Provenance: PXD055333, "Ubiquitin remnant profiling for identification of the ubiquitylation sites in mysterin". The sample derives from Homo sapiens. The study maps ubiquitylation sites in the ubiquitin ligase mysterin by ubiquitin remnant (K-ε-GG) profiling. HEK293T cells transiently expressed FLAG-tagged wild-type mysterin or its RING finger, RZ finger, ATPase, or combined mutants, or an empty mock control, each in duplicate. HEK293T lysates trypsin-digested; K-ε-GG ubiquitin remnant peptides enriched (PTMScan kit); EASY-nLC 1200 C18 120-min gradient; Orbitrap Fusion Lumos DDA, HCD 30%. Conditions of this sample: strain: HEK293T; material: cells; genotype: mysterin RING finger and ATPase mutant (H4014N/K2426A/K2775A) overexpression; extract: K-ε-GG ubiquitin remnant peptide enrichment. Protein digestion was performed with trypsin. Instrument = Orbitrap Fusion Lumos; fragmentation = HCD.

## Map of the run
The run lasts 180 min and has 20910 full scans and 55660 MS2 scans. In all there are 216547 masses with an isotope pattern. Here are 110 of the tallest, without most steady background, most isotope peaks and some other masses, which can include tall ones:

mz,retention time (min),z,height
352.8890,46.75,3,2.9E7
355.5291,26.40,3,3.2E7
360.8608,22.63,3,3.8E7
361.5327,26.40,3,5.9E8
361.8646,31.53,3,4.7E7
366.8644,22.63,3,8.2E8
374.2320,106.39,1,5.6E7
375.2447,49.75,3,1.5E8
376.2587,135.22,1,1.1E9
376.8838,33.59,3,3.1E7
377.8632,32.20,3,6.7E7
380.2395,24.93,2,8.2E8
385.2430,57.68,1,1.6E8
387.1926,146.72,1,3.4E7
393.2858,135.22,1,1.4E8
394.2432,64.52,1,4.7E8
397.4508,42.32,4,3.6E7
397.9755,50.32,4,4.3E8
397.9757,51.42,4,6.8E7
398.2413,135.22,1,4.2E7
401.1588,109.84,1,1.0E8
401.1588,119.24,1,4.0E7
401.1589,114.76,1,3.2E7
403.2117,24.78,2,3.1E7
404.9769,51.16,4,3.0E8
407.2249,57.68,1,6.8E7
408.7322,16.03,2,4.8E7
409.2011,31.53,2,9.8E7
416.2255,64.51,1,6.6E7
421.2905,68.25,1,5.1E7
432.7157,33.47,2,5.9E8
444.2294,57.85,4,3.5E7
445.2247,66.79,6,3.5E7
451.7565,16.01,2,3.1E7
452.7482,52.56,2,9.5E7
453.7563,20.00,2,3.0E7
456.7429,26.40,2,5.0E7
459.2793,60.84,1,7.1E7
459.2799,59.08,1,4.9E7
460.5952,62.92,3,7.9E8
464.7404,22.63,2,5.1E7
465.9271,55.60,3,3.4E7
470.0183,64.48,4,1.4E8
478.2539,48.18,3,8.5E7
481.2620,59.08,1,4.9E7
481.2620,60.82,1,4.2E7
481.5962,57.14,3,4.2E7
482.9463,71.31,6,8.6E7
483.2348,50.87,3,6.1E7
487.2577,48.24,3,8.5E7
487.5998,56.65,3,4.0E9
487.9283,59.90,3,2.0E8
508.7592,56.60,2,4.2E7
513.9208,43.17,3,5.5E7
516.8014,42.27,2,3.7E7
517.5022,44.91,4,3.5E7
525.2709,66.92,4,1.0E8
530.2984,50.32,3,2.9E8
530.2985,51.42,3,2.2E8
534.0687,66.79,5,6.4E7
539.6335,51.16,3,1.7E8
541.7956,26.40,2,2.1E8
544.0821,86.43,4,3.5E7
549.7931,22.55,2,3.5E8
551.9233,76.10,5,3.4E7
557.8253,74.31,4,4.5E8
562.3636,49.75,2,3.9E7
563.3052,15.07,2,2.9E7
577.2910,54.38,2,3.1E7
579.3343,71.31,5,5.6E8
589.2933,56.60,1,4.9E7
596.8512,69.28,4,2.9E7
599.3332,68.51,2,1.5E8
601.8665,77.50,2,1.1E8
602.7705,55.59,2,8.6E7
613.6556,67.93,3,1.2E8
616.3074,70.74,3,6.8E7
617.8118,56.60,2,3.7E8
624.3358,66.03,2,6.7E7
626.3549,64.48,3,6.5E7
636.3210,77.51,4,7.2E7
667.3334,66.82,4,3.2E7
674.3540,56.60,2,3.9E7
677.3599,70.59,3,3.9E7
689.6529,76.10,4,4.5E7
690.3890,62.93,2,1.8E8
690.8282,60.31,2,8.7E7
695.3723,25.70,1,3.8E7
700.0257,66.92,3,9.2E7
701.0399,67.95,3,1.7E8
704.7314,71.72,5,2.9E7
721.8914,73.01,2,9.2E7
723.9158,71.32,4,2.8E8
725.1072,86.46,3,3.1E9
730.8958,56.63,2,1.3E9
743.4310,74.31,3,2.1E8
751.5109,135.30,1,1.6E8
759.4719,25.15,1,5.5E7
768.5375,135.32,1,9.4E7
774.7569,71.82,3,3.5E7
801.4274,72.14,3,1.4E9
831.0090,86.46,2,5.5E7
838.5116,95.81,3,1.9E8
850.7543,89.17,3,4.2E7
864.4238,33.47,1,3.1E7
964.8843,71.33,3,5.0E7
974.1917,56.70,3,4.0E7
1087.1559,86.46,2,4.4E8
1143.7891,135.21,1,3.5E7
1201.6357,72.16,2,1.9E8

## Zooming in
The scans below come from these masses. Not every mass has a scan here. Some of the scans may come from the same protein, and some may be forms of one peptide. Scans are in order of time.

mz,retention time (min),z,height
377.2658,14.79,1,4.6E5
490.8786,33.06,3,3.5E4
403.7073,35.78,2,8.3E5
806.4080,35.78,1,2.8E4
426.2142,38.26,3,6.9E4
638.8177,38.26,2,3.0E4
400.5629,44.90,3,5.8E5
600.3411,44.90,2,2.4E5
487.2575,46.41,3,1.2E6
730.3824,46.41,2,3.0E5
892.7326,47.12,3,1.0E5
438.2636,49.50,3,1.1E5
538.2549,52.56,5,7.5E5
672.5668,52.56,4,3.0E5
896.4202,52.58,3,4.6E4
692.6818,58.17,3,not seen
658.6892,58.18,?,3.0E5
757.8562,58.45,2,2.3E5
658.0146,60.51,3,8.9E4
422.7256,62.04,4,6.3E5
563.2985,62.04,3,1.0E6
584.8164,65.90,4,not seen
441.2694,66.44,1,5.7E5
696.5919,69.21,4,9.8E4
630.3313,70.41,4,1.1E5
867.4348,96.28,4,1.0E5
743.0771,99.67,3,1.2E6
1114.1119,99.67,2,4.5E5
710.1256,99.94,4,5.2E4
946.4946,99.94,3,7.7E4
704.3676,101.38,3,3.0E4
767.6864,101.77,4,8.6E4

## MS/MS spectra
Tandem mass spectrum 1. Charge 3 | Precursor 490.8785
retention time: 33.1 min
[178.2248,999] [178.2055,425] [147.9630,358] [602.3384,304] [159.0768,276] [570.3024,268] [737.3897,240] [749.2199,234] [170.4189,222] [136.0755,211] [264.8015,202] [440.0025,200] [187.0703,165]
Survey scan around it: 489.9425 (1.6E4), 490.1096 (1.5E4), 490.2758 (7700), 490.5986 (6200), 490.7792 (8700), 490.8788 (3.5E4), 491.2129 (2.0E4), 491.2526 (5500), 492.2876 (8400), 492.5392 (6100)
Labelled peaks: 602.3384 (y4), 187.0703 (b2 +DA), 159.0768 (a2), 136.0755 (immonium Y)
Ranking: {"DAYC(+57.02)C(+57.02)AQQGK(+114.04)R": "about even, 60%"}
Protein: DNA polymerase epsilon subunit 4 (POLE4, Q9NR33), if the peptide is right

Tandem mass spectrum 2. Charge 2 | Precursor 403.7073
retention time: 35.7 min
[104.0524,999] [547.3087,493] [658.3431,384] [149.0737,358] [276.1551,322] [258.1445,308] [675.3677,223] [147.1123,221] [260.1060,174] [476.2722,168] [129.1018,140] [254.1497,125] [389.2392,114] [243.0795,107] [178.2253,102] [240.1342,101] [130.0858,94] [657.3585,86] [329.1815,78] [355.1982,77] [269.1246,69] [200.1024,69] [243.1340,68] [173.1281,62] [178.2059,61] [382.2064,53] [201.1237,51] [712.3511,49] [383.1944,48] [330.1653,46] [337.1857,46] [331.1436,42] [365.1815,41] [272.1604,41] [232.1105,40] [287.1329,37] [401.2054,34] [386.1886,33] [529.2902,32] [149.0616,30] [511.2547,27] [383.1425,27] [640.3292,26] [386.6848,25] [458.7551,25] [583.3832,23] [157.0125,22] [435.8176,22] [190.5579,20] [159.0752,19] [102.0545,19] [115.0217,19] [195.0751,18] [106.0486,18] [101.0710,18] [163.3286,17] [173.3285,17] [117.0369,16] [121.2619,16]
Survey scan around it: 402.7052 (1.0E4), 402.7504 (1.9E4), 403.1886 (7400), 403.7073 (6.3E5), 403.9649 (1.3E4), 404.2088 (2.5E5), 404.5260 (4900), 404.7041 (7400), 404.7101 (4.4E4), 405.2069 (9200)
Labelled peaks: 147.1123 (y1 +K), 276.1551 (y2 +E), 389.2392 (y3 +I), 476.2722 (y4 +S), 547.3087 (y5 +A), 675.3677 (y6 +Q), 260.1060 (b2 +MQ), 331.1436 (b3 +A), 129.1018 (y1-H2O), 130.0858 (y1-NH3), 258.1445 (y2-H2O), 657.3585 (y6-H2O), 658.3431 (y6-NH3), 329.1815 (y6-H2O^2+), 243.0795 (b2-NH3), 232.1105 (a2), 159.0752 (internal AS), 173.1281 (internal SI-CO), 200.1024 (internal QA), 201.1237 (internal SI), 243.1340 (internal IE), 254.1497 (internal ASI-H2O), 269.1246 (internal QAS-H2O), 272.1604 (internal ASI), 287.1329 (internal QAS), 330.1653 (internal SIE), 401.2054 (internal ASIE), 101.0710 (immonium Q), 102.0545 (immonium E), 104.0524 (immonium M)
Ranking: {"MQASIEK": "almost certain, 99%"}
Protein: Nucleophosmin (NPM1, P06748)

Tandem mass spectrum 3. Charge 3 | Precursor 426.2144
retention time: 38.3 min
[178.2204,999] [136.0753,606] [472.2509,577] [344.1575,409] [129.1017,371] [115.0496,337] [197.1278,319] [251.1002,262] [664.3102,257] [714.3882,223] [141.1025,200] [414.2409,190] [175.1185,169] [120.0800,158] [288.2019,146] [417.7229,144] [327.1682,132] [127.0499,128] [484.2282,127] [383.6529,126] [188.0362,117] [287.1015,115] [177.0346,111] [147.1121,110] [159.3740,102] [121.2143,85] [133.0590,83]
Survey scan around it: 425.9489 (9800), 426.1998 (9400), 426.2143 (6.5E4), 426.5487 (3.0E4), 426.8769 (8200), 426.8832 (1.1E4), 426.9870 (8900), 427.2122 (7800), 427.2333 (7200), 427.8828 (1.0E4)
Labelled peaks: 133.0590 (y2 +GG), 344.1575 (y5 +PGG), 472.2509 (y6 +K), 714.3882 (y7 +K(+114.04)), 414.2409 (y8^2+ +L), 115.0496 (b2 +GG), 287.1015 (b4 +GD), 136.0753 (immonium Y)
Ranking: {"GGGDYLK(+114.04)KPGGGG": "highly likely, 90%", "GGGDYLKK(+114.04)PGGGG": "less likely, 5%"}
Localization is not certain.
Protein: 1-acyl-sn-glycerol-3-phosphate acyltransferase alpha (AGPAT1, Q99943)

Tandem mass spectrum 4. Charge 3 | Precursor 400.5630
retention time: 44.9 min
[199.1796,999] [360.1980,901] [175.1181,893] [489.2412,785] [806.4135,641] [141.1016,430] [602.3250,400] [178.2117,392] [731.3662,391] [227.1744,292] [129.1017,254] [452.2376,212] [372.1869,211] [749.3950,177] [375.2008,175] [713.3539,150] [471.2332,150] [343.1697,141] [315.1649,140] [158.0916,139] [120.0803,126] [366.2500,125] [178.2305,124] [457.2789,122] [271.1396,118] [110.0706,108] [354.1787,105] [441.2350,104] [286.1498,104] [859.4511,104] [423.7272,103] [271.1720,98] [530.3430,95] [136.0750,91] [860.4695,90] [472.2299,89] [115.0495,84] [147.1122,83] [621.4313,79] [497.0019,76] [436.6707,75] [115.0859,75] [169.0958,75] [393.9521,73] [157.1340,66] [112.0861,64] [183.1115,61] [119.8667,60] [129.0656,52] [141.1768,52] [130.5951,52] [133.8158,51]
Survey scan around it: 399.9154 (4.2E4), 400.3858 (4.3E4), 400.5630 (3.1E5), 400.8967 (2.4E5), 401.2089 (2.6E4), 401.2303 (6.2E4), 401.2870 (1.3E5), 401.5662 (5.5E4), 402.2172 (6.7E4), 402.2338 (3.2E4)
Labelled peaks: 175.1181 (y1 +R), 360.1980 (y3 +GQ), 489.2412 (y4 +E), 602.3250 (y5 +L), 731.3662 (y6 +E), 227.1744 (b2 +LI), 158.0916 (y1-NH3), 286.1498 (y2-NH3), 343.1697 (y3-NH3), 471.2332 (y4-H2O), 713.3539 (y6-H2O), 199.1796 (a2), 354.1787 (internal K(+114.04)E-H2O), 372.1869 (internal K(+114.04)E), 112.0861 (immonium R-NH3)
Ranking: {"LIK(+114.04)ELEGQR": "almost certain, 99%"}
Protein: Centrosome-associated protein CEP250 (CEP250, Q9BV73)

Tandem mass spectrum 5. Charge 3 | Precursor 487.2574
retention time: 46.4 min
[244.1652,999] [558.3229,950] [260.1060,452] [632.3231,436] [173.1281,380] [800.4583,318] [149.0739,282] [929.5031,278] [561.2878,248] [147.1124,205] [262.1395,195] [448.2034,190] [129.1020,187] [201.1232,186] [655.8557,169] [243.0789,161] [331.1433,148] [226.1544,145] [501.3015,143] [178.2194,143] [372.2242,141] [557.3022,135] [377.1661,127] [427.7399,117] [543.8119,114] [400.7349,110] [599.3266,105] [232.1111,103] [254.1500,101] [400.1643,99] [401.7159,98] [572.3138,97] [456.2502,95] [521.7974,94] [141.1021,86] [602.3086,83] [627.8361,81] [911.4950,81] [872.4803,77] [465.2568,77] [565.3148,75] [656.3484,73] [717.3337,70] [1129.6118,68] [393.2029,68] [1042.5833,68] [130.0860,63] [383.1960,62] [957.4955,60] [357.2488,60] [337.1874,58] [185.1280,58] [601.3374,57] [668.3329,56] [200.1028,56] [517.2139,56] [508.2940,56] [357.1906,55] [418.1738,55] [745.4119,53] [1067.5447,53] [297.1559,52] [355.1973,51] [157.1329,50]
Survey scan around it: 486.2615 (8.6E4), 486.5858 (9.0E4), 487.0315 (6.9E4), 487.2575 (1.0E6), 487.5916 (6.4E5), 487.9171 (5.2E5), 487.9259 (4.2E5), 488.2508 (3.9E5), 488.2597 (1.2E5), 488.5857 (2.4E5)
Relative to scan 2, this peptide measures about 653.35 Da heavier. The peaks in common include scan 2's b2, b3 and y1. Shifted by that mass: that scan's y2 to 929.5031 (y8 here), y3 to 1042.5833 (y9 here), y4 to 1129.6118 (y10 here).
Labelled peaks: 147.1124 (y1 +K), 244.1652 (y2 +P), 357.2488 (y3 +L), 501.3015 (y5 +GS), 558.3229 (y6 +G), 800.4583 (y7 +K(+114.04)), 400.7349 (y7^2+), 929.5031 (y8 +E), 465.2568 (y8^2+), 1042.5833 (y9 +I), 521.7974 (y9^2+), 1129.6118 (y10 +S), 565.3148 (y10^2+), 260.1060 (b2 +MQ), 331.1433 (b3 +A), 418.1738 (b4 +S), 129.1020 (y1-H2O), 130.0860 (y1-NH3), 226.1544 (y2-H2O), 911.4950 (y8-H2O), 456.2502 (y8-H2O^2+), 655.8557 (y12-H2O^2+), 656.3484 (y12-NH3^2+), 243.0789 (b2-NH3), 400.1643 (b4-H2O), 232.1111 (a2), 173.1281 (internal SI-CO), 200.1028 (internal QA), 201.1232 (internal SI), 355.1973 (internal GSLP)
Ranking: {"MQASIEK(+114.04)GGSLPK": "almost certain, 99%"}
Protein: Nucleophosmin (NPM1, P06748)

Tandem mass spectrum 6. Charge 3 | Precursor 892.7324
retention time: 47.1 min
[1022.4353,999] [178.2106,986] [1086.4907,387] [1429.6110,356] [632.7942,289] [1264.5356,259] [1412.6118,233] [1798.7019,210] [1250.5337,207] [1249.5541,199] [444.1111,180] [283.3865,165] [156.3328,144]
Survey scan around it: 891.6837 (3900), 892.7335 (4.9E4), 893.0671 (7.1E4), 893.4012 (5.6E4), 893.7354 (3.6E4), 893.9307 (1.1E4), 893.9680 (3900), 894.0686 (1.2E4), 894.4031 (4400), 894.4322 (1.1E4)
Labelled peaks: 1022.4353 (y10), 632.7942 (y11^2+ +K(+114.04)), 1086.4907 (b10), 1249.5541 (b11 +Y), 1412.6118 (b12 +Y)
Ranking: {"AIAHYEQSADYYK(+114.04)GEESNSSANK": "about even, 60%"}
Protein: Alpha-soluble NSF attachment protein (NAPA, P54920) (or a close relative), if the peptide is right

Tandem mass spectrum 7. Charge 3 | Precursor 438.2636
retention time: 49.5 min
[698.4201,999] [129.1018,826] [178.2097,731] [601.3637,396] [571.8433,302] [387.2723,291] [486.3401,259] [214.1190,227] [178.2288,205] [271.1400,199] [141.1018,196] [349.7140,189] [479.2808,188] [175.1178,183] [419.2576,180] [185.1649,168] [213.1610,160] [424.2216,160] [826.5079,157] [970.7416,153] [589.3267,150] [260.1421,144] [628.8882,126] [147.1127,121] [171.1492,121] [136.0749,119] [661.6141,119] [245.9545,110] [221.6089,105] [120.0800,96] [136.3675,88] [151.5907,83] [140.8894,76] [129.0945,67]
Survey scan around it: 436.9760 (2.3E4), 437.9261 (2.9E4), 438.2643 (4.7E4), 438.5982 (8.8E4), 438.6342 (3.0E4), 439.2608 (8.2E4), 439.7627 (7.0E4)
Labelled peaks: 175.1178 (y1 +R), 387.2723 (y3 +VL), 486.3401 (y4 +V), 601.3637 (y5 +D), 698.4201 (y6 +P), 349.7140 (y6^2+), 826.5079 (y7 +K), 479.2808 (y8^2+ +M)
Ranking: {"LK(+114.04)MKPDVVLR": "highly likely, 95%"}
Protein: Zinc finger ZZ-type and EF-hand domain-containing protein 1 (ZZEF1, O43149)

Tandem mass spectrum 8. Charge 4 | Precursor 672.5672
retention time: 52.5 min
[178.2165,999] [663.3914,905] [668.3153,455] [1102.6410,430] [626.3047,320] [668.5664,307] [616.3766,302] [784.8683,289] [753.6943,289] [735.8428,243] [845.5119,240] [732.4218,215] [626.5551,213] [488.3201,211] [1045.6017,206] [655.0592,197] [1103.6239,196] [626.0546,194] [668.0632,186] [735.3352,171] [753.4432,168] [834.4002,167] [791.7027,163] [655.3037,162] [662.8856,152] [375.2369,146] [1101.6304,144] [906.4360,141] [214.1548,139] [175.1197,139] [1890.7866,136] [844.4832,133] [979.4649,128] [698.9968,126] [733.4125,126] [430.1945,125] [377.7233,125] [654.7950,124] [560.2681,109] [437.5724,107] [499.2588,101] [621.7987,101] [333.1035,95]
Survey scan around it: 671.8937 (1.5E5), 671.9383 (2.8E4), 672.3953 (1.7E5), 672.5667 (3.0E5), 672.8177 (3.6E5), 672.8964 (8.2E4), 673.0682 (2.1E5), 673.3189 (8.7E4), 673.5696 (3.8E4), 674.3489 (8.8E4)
Labelled peaks: 175.1197 (y1 +R), 375.2369 (y3 +SL), 488.3201 (y4 +L), 616.3766 (y5 +Q), 753.4432 (y6 +H), 735.3352 (y12^2+), 784.8683 (y13^2+ +V), 979.4649 (y15^2+ +FK(+114.04)), 698.9968 (y16^3+ +H), 791.7027 (y18^3+ +DY), 834.4002 (y19^3+ +K), 626.0546 (y19^4+), 430.1945 (b4), 560.2681 (b8^2+), 668.0632 (precursor-H2O^4+), 668.3153 (precursor-NH3^4+), 626.3047 (y19^4+ isotope), 626.5551 (y19^4+ 2nd isotope), 668.5664 (precursor-NH3^4+ isotope), 735.8428 (y12^2+ isotope)
Ranking: {"ADKDYHFK(+114.04)VDNDENEHQLSLR": "highly likely, 95%"}
Protein: Nucleophosmin (NPM1, P06748)

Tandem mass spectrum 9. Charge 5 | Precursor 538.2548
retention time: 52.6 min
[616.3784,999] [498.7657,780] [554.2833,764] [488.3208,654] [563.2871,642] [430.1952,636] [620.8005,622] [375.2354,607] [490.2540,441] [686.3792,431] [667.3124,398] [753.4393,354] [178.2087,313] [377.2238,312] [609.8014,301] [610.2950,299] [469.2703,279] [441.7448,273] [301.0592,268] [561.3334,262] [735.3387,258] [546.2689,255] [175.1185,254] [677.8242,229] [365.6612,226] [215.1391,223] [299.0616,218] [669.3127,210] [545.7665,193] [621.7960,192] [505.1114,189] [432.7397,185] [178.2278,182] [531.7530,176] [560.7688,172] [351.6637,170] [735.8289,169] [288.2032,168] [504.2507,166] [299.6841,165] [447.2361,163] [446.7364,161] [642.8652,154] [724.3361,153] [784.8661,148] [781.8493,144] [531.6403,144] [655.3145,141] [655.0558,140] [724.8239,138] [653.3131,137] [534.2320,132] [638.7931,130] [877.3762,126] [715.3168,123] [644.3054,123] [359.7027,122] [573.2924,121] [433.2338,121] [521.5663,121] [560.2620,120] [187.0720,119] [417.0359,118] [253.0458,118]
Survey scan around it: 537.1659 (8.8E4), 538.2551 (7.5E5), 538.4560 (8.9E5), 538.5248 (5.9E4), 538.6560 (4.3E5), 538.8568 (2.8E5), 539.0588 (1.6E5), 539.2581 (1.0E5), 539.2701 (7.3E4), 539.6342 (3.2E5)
Same neutral mass as scan 8, in a different charge state and at about the same time. Shared peaks include that scan's b8^2+, y1, y3, y4, y5, y6, y12^2+ and y13^2+.
Labelled peaks: 175.1185 (y1 +R), 288.2032 (y2 +L), 375.2354 (y3 +S), 488.3208 (y4 +L), 616.3784 (y5 +Q), 753.4393 (y6 +H), 377.2238 (y6^2+), 441.7448 (y7^2+ +E), 498.7657 (y8^2+ +N), 563.2871 (y9^2+ +E), 620.8005 (y10^2+ +D), 677.8242 (y11^2+ +N), 735.3387 (y12^2+ +D), 784.8661 (y13^2+ +V), 653.3131 (y15^3+ +FK(+114.04)), 187.0720 (b2 +AD), 430.1952 (b4 +KD), 365.6612 (b6^2+ +YH), 877.3762 (b7 +F), 560.2620 (b8^2+ +K(+114.04)), 609.8014 (b9^2+ +V), 667.3124 (b10^2+ +D), 724.3361 (b11^2+ +N), 781.8493 (b12^2+ +D), 521.5663 (b12^3+), 299.6841 (y5-H2O^2+), 432.7397 (y7-H2O^2+), 433.2338 (y7-NH3^2+), 490.2540 (y8-NH3^2+), 554.2833 (y9-H2O^2+), 669.3127 (y11-NH3^2+)
Ranking: {"ADKDYHFK(+114.04)VDNDENEHQLSLR": "highly likely, 90%", "ADK(+114.04)DYHFKVDNDENEHQLSLR": "less likely, 5%"}
Localization is not certain.
Protein: Nucleophosmin (NPM1, P06748)

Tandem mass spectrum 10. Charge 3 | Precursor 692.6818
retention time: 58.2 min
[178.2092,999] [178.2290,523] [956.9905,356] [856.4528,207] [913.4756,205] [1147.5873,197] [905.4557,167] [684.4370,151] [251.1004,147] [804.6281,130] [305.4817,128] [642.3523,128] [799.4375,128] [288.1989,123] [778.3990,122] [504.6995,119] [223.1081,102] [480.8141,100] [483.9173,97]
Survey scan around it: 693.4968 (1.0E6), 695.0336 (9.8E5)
Labelled peaks: 288.1989 (y2 +LR), 1147.5873 (y8), 856.4528 (y14^2+), 913.4756 (y15^2+ +N), 956.9905 (y16^2+ +S), 251.1004 (b2 +YS), 642.3523 (y4-NH3), 223.1081 (a2)
Ranking: {"YSNSALGHVNC(+57.02)TIK(+114.04)ELR": "highly likely, 90%"}
Protein: Isoform B of Reticulon-4 (RTN4, Q9NQC3-2) (or a close relative)

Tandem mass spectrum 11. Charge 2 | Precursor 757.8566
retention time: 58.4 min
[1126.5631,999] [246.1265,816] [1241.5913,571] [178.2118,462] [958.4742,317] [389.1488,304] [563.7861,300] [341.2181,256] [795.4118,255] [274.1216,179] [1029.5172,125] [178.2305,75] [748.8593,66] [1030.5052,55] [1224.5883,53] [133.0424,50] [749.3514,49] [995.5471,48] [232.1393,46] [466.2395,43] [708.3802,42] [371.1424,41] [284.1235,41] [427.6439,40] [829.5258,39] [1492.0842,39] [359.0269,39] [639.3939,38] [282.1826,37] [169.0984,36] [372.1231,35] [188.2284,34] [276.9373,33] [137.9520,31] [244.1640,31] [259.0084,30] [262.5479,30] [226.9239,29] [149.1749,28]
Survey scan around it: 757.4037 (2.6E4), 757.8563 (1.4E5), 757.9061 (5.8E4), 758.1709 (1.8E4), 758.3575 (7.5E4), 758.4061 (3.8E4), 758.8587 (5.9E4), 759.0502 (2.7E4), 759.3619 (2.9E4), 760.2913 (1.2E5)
Labelled peaks: 232.1393 (y2 +GR), 466.2395 (y4 +AY), 708.3802 (y5 +K(+114.04)), 795.4118 (y6 +S), 958.4742 (y7 +Y), 1029.5172 (y8 +A), 1126.5631 (y9 +P), 563.7861 (y9^2+), 1241.5913 (y10 +D), 274.1216 (b2 +C(+57.02)I), 389.1488 (b3 +D), 371.1424 (b3-H2O), 133.0424 (a1), 246.1265 (a2), 169.0984 (internal PA), 284.1235 (internal DPA)
Ranking: {"C(+57.02)IDPAYSK(+114.04)AYGR": "almost certain, 99%"}
Protein: Small glutamine-rich tetratricopeptide repeat-containing protein alpha (SGTA, O43765)

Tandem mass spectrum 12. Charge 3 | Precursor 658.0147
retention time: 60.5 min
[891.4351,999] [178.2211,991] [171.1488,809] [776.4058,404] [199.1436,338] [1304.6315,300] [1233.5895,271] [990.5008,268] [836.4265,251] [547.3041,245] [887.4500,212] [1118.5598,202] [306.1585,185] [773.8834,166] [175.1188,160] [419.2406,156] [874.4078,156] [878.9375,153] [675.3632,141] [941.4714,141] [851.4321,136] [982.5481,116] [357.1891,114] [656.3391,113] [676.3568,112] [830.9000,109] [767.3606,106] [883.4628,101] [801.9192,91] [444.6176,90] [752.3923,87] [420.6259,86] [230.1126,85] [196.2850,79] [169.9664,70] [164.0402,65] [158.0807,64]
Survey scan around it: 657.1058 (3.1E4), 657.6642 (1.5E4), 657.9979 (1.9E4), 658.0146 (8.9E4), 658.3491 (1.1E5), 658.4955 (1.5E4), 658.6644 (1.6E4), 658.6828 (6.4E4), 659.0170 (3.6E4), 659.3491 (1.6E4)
Labelled peaks: 175.1188 (y1 +R), 306.1585 (y2 +M), 419.2406 (y3 +L), 547.3041 (y4 +Q), 675.3632 (y5 +Q), 776.4058 (y6 +T), 891.4351 (y7 +D), 990.5008 (y8 +V), 1118.5598 (y9 +Q), 1233.5895 (y10 +D), 1304.6315 (y11 +A), 773.8834 (y12^2+ +K(+114.04)), 830.9000 (y13^2+ +N), 887.4500 (y14^2+ +L), 199.1436 (b2 +VV), 874.4078 (y7-NH3), 878.9375 (y14-NH3^2+), 171.1488 (a2), 230.1126 (internal TQ), 357.1891 (internal NK(+114.04))
Ranking: {"VVLNK(+114.04)ADQVDTQQLMR": "almost certain, 99%"}
Protein: EH domain-containing protein 4 (EHD4, Q9H223)

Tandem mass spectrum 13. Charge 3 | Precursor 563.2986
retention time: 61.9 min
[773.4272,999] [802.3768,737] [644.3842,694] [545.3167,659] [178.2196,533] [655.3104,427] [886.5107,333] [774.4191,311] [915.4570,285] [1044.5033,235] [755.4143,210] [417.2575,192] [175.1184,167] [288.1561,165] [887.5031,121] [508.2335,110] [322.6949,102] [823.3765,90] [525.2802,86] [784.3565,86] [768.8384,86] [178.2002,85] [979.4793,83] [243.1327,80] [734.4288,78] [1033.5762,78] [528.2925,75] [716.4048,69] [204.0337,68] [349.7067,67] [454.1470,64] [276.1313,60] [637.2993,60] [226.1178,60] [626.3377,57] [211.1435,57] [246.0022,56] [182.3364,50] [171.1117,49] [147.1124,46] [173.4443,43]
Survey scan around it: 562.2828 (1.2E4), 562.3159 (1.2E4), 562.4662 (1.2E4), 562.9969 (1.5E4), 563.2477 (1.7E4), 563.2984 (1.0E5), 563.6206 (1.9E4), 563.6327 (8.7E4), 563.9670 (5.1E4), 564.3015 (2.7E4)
Labelled peaks: 175.1184 (y1 +R), 417.2575 (y2 +K(+114.04)), 545.3167 (y3 +Q), 644.3842 (y4 +V), 322.6949 (y4^2+), 773.4272 (y5 +E), 886.5107 (y6 +L), 1033.5762 (y7 +F), 508.2335 (b4), 655.3104 (b5 +F), 802.3768 (b6 +F), 915.4570 (b7 +L), 1044.5033 (b8 +E), 528.2925 (y3-NH3), 755.4143 (y5-H2O), 637.2993 (b5-H2O), 784.3565 (b6-H2O), 243.1327 (internal LE)
Ranking: {"KTDYFFLEVQK(+114.04)R": "almost certain, 99%"}
Protein: Zinc finger ZZ-type and EF-hand domain-containing protein 1 (ZZEF1, O43149)

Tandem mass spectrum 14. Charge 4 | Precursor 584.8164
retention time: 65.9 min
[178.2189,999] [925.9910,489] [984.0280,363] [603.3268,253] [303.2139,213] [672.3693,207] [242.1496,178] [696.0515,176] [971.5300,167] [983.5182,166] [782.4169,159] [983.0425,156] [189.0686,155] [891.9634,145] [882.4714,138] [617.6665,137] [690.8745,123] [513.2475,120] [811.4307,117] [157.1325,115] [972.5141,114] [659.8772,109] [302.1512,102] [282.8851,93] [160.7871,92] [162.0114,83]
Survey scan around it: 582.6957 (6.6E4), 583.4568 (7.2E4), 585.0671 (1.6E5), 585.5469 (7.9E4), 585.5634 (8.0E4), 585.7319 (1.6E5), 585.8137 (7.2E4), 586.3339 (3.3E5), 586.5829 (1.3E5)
Labelled peaks: 672.3693 (y5), 971.5300 (y8 +EAV), 782.4169 (y12^2+), 882.4714 (y14^2+ +SL), 925.9910 (y15^2+ +S), 617.6665 (y15^3+), 189.0686 (b2 +MG), 302.1512 (b3 +L), 242.1496 (internal GLA)
Ranking: {"MGLALSSLNK(+114.04)HVEAVAYYKK": "highly likely, 85%"}
Protein: Small glutamine-rich tetratricopeptide repeat-containing protein alpha (SGTA, O43765)

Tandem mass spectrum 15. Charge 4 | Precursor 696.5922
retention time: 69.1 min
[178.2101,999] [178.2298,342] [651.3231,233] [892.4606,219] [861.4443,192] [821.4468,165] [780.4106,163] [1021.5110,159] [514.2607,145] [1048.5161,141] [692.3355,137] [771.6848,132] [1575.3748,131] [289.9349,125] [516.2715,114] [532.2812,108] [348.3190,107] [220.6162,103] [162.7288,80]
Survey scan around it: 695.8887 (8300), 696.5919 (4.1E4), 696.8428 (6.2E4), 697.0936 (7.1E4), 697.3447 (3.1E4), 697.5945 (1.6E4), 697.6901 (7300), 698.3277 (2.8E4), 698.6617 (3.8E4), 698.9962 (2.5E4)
Labelled peaks: 514.2607 (y4), 651.3231 (y5 +H), 821.4468 (y7 +AV), 892.4606 (y8 +A), 1021.5110 (y9 +E), 692.3355 (precursor-NH3^4+)
Ranking: {"LK(+114.04)TEGNEQMKVENFEAAVHFYGK": "less likely, 30%", "LKTEGNEQMK(+114.04)VENFEAAVHFYGK": "less likely, 30%"}
Localization is not certain.
Protein: Small glutamine-rich tetratricopeptide repeat-containing protein alpha (SGTA, O43765), if the peptide is right

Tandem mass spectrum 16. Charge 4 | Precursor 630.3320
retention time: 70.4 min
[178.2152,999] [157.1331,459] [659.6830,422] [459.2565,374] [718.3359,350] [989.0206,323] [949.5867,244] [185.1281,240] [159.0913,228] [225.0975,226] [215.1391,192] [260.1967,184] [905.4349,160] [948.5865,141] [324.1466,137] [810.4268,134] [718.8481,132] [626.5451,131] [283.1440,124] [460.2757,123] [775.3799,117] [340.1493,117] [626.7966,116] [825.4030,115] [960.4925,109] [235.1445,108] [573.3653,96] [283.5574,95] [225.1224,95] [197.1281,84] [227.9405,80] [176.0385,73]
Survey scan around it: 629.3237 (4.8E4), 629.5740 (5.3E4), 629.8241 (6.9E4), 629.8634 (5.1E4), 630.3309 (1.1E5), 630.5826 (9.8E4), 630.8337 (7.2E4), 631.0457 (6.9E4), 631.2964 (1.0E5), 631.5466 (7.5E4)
Labelled peaks: 260.1967 (y2 +LK), 460.2757 (y4 +AE), 573.3653 (y5 +I), 989.0206 (y16^2+), 659.6830 (y16^3+), 185.1281 (b2 +AL), 157.1331 (a2)
Ranking: {"ALELDPDNETYKSNLK(+114.04)IAELK": "about even, 60%", "ALELDPDNETYK(+114.04)SNLKIAELK": "less likely, 30%"}
Localization is not certain.
Protein: Small glutamine-rich tetratricopeptide repeat-containing protein alpha (SGTA, O43765)

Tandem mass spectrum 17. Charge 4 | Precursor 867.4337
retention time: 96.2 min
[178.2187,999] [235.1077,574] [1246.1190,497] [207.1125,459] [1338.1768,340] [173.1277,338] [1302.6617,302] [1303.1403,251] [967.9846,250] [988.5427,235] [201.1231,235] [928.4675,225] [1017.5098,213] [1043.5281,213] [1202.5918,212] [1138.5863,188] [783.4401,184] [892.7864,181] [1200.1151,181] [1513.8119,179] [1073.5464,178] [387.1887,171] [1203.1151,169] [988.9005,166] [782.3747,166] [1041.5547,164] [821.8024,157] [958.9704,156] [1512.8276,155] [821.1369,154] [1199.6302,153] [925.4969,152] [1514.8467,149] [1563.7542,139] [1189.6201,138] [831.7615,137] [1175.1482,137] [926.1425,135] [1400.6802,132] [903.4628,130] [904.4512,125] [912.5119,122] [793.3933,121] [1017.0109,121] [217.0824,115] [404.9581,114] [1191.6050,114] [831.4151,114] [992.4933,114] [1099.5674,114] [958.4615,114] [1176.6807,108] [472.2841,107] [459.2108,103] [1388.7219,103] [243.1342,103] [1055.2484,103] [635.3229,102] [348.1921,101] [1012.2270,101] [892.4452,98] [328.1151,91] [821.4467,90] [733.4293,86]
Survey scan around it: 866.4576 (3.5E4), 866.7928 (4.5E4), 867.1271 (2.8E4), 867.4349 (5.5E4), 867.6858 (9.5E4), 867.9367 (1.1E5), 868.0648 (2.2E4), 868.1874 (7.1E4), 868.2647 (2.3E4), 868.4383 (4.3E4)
Labelled peaks: 635.3229 (y5), 928.4675 (y8 +GHV), 1041.5547 (y9 +L), 1199.6302 (y11 +SA), 1400.6802 (y13 +SN), 1563.7542 (y14 +Y), 782.3747 (y14^2+), 903.4628 (y15^2+ +K(+114.04)), 1017.0109 (y17^2+ +VQ), 1073.5464 (y18^2+ +L), 1202.5918 (y20^2+ +EE), 1246.1190 (y21^2+ +S), 1302.6617 (y22^2+ +I), 1338.1768 (y23^2+ +A), 892.4452 (y23^3+), 235.1077 (b2 +AY), 348.1921 (b3 +L), 958.4615 (y16-H2O^2+), 958.9704 (y16-NH3^2+), 207.1125 (a2), 387.1887 (internal SEVA), 459.2108 (internal LESE), 892.7864 (y23^3+ isotope), 1017.5098 (y17^2+ isotope)
Ranking: {"AYLESEVAISEELVQK(+114.04)YSNSALGHVNC(+57.02)TIK": "almost certain, 99%"}
Protein: Isoform B of Reticulon-4 (RTN4, Q9NQC3-2) (or a close relative)

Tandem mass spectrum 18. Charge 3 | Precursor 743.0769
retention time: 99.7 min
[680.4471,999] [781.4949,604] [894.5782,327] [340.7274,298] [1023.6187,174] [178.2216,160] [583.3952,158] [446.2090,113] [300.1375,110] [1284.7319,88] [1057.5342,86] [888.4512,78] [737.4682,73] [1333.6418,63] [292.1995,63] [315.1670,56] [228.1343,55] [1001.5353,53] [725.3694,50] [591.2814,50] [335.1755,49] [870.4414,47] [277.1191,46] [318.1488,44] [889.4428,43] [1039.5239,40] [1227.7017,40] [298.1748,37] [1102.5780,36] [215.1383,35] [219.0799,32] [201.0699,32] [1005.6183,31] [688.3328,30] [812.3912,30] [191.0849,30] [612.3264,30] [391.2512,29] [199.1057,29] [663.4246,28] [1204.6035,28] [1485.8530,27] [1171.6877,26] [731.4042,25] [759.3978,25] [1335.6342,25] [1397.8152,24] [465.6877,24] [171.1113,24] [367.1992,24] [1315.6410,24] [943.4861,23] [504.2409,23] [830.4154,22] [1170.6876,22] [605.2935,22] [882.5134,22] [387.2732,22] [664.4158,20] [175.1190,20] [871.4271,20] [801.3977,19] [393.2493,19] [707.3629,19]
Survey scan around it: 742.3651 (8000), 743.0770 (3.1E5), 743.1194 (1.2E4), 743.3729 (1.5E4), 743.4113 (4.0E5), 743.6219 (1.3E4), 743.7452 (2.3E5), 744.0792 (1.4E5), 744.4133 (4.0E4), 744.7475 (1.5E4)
Labelled peaks: 175.1190 (y1 +R), 387.2732 (y3 +VL), 583.3952 (y5 +PV), 292.1995 (y5^2+), 680.4471 (y6 +P), 340.7274 (y6^2+), 781.4949 (y7 +T), 391.2512 (y7^2+), 894.5782 (y8 +I), 1023.6187 (y9 +E), 1170.6876 (y10 +F), 1227.7017 (y11 +G), 1284.7319 (y12 +G), 1397.8152 (y13 +L), 219.0799 (b2 +MS), 318.1488 (b3 +V), 446.2090 (b4 +Q), 830.4154 (b8), 943.4861 (b9 +L), 1057.5342 (b11 +GG), 1204.6035 (b12 +F), 1333.6418 (b13 +E), 663.4246 (y6-NH3), 1005.6183 (y9-H2O), 882.5134 (y17-H2O^2+), 201.0699 (b2-H2O), 300.1375 (b3-H2O), 725.3694 (b7-H2O), 812.3912 (b8-H2O), 1039.5239 (b11-H2O), 1315.6410 (b13-H2O), 191.0849 (a2), 171.1113 (internal LG), 199.1057 (internal PT), 215.1383 (internal IT), 228.1343 (internal VQ), 277.1191 (internal FE), 298.1748 (internal PTV), 315.1670 (internal SVQ), 393.2493 (internal PPVV), 1171.6877 (y10 isotope)
Ranking: {"MSVQPTVSLGGFEITPPVVLR": "almost certain, 99%"}
Protein: Nucleophosmin (NPM1, P06748)

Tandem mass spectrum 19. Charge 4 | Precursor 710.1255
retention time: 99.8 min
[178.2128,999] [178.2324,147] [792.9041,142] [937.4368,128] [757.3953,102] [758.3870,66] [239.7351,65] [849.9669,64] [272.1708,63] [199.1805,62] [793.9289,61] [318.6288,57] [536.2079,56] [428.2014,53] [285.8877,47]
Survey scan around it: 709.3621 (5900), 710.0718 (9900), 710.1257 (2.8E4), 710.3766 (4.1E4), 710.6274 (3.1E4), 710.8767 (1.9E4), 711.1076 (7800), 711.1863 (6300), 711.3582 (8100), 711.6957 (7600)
Labelled peaks: 272.1708 (y2 +PR), 937.4368 (y9), 757.3953 (y15^2+), 792.9041 (y16^2+ +A), 199.1805 (a2)
Ranking: {"LIEEK(+114.04)GAVDALAAALAHISGASSFEPR": "about even, 60%"}
Protein: ATP-dependent RNA helicase DDX50 (DDX50, Q9BQ39), if the peptide is right

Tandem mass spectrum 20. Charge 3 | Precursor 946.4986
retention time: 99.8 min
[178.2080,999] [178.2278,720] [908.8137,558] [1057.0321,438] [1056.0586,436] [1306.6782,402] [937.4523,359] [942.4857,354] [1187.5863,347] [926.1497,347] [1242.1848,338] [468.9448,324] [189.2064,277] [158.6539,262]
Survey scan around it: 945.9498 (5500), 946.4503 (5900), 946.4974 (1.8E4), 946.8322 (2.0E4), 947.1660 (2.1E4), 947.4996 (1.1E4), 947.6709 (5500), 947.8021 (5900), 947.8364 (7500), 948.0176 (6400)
Labelled peaks: 937.4523 (y9), 1187.5863 (y11 +HI), 942.4857 (y19^2+), 1056.0586 (y22^2+ +GAV), 1306.6782 (b12-H2O)
Ranking: {"LIEEK(+114.04)GAVDALAAALAHISGASSFEPR": "about even, 60%"}
Protein: ATP-dependent RNA helicase DDX50 (DDX50, Q9BQ39), if the peptide is right

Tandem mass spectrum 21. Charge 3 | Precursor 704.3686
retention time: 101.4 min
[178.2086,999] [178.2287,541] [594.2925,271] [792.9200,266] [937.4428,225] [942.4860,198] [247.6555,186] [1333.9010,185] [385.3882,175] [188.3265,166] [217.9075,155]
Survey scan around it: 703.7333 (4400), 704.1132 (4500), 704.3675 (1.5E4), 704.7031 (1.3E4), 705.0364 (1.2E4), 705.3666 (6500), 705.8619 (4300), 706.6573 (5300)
Labelled peaks: 937.4428 (y9), 594.2925 (y11^2+ +HI), 792.9200 (y16^2+), 942.4860 (y19^2+ +DAL)
Ranking: {"GAVDALAAALAHISGASSFEPR": "about even, 60%"}
Protein: ATP-dependent RNA helicase DDX50 (DDX50, Q9BQ39), if the peptide is right

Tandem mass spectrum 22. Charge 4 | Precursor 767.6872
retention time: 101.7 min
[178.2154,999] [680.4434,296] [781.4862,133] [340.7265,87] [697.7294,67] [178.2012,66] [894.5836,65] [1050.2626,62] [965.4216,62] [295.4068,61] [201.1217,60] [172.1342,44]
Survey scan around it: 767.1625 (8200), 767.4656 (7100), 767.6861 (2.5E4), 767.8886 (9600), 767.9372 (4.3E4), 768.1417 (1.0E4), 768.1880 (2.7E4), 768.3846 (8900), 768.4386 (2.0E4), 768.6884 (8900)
Relative to scan 18, this peptide measures about 840.51 Da heavier. Shared peaks include scan 18's y6, y6^2+, y7 and y8.
Labelled peaks: 680.4434 (y6), 340.7265 (y6^2+), 781.4862 (y7 +T), 894.5836 (y8 +I), 201.1217 (b2 +VT)
Ranking: {"VTLATLK(+114.04)MSVQPTVSLGGFEITPPVVLR": "about even, 60%"}
Protein: Nucleophosmin (NPM1, P06748), if the peptide is right

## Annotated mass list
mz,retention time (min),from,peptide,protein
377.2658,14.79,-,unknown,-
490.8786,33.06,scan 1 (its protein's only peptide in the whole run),DAYC(+57.02)C(+57.02)AQQGK(+114.04)R (uncertain),"POLE4, if the peptide is right (rests on one peptide)"
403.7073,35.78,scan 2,MQASIEK,NPM1
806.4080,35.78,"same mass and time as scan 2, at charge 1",MQASIEK,NPM1
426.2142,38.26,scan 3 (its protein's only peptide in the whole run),GGGDYLK(+114.04)KPGGGG (site uncertain),AGPAT1 (rests on one peptide)
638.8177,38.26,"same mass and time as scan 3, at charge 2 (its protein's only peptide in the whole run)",GGGDYLK(+114.04)KPGGGG (site uncertain),AGPAT1 (rests on one peptide)
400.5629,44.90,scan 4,LIK(+114.04)ELEGQR,CEP250
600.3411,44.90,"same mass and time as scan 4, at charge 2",LIK(+114.04)ELEGQR,CEP250
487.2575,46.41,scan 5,MQASIEK(+114.04)GGSLPK,NPM1
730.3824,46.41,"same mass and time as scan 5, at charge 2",MQASIEK(+114.04)GGSLPK,NPM1
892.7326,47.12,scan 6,AIAHYEQSADYYK(+114.04)GEESNSSANK (uncertain),"NAPA (or a close relative), if the peptide is right"
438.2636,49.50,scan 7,LK(+114.04)MKPDVVLR,ZZEF1
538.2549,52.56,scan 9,ADKDYHFK(+114.04)VDNDENEHQLSLR (site uncertain),NPM1
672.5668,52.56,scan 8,ADKDYHFK(+114.04)VDNDENEHQLSLR,NPM1
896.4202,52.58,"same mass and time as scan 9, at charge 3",ADKDYHFK(+114.04)VDNDENEHQLSLR (site uncertain),NPM1
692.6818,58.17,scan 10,YSNSALGHVNC(+57.02)TIK(+114.04)ELR,RTN4 (or a close relative)
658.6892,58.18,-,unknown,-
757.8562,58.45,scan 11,C(+57.02)IDPAYSK(+114.04)AYGR,SGTA
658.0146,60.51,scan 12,VVLNK(+114.04)ADQVDTQQLMR,EHD4
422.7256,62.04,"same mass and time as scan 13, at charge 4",KTDYFFLEVQK(+114.04)R,ZZEF1
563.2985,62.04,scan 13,KTDYFFLEVQK(+114.04)R,ZZEF1
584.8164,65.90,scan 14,MGLALSSLNK(+114.04)HVEAVAYYKK,SGTA
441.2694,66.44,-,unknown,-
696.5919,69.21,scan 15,LK(+114.04)TEGNEQMKVENFEAAVHFYGK (only a guess),"SGTA, if the peptide is right"
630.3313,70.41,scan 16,ALELDPDNETYKSNLK(+114.04)IAELK (site uncertain),SGTA
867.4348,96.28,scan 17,AYLESEVAISEELVQK(+114.04)YSNSALGHVNC(+57.02)TIK,RTN4 (or a close relative)
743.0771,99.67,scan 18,MSVQPTVSLGGFEITPPVVLR,NPM1
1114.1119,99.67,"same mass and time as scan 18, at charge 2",MSVQPTVSLGGFEITPPVVLR,NPM1
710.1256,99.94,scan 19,LIEEK(+114.04)GAVDALAAALAHISGASSFEPR (uncertain),"DDX50, if the peptide is right"
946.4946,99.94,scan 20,LIEEK(+114.04)GAVDALAAALAHISGASSFEPR (uncertain),"DDX50, if the peptide is right"
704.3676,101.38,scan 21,GAVDALAAALAHISGASSFEPR (uncertain),"DDX50, if the peptide is right"
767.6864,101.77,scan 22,VTLATLK(+114.04)MSVQPTVSLGGFEITPPVVLR (uncertain),"NPM1, if the peptide is right"

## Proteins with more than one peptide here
- Scans 2, 5, 8, 9 and 18: 4 peptides of Nucleophosmin (NPM1, P06748). These scans cover residues 25-45, 81-101 and 251-263 of its 294 residues. Scan 22 may belong here too.
- Scans 7 and 13: 2 peptides of Zinc finger ZZ-type and EF-hand domain-containing protein 1 (ZZEF1, O43149). These scans cover residues 290-299 and 2491-2502 of its 2961 residues.
- Scans 10 and 17: 2 peptides of Isoform B of Reticulon-4 (RTN4, Q9NQC3-2). These scans cover residues 256-288 of its 373 residues. Each could also come from a close relative.
- Scans 11, 14 and 16: 3 peptides of Small glutamine-rich tetratricopeptide repeat-containing protein alpha (SGTA, O43765). These scans cover residues 153-205 of its 313 residues. Scan 15 may belong here too.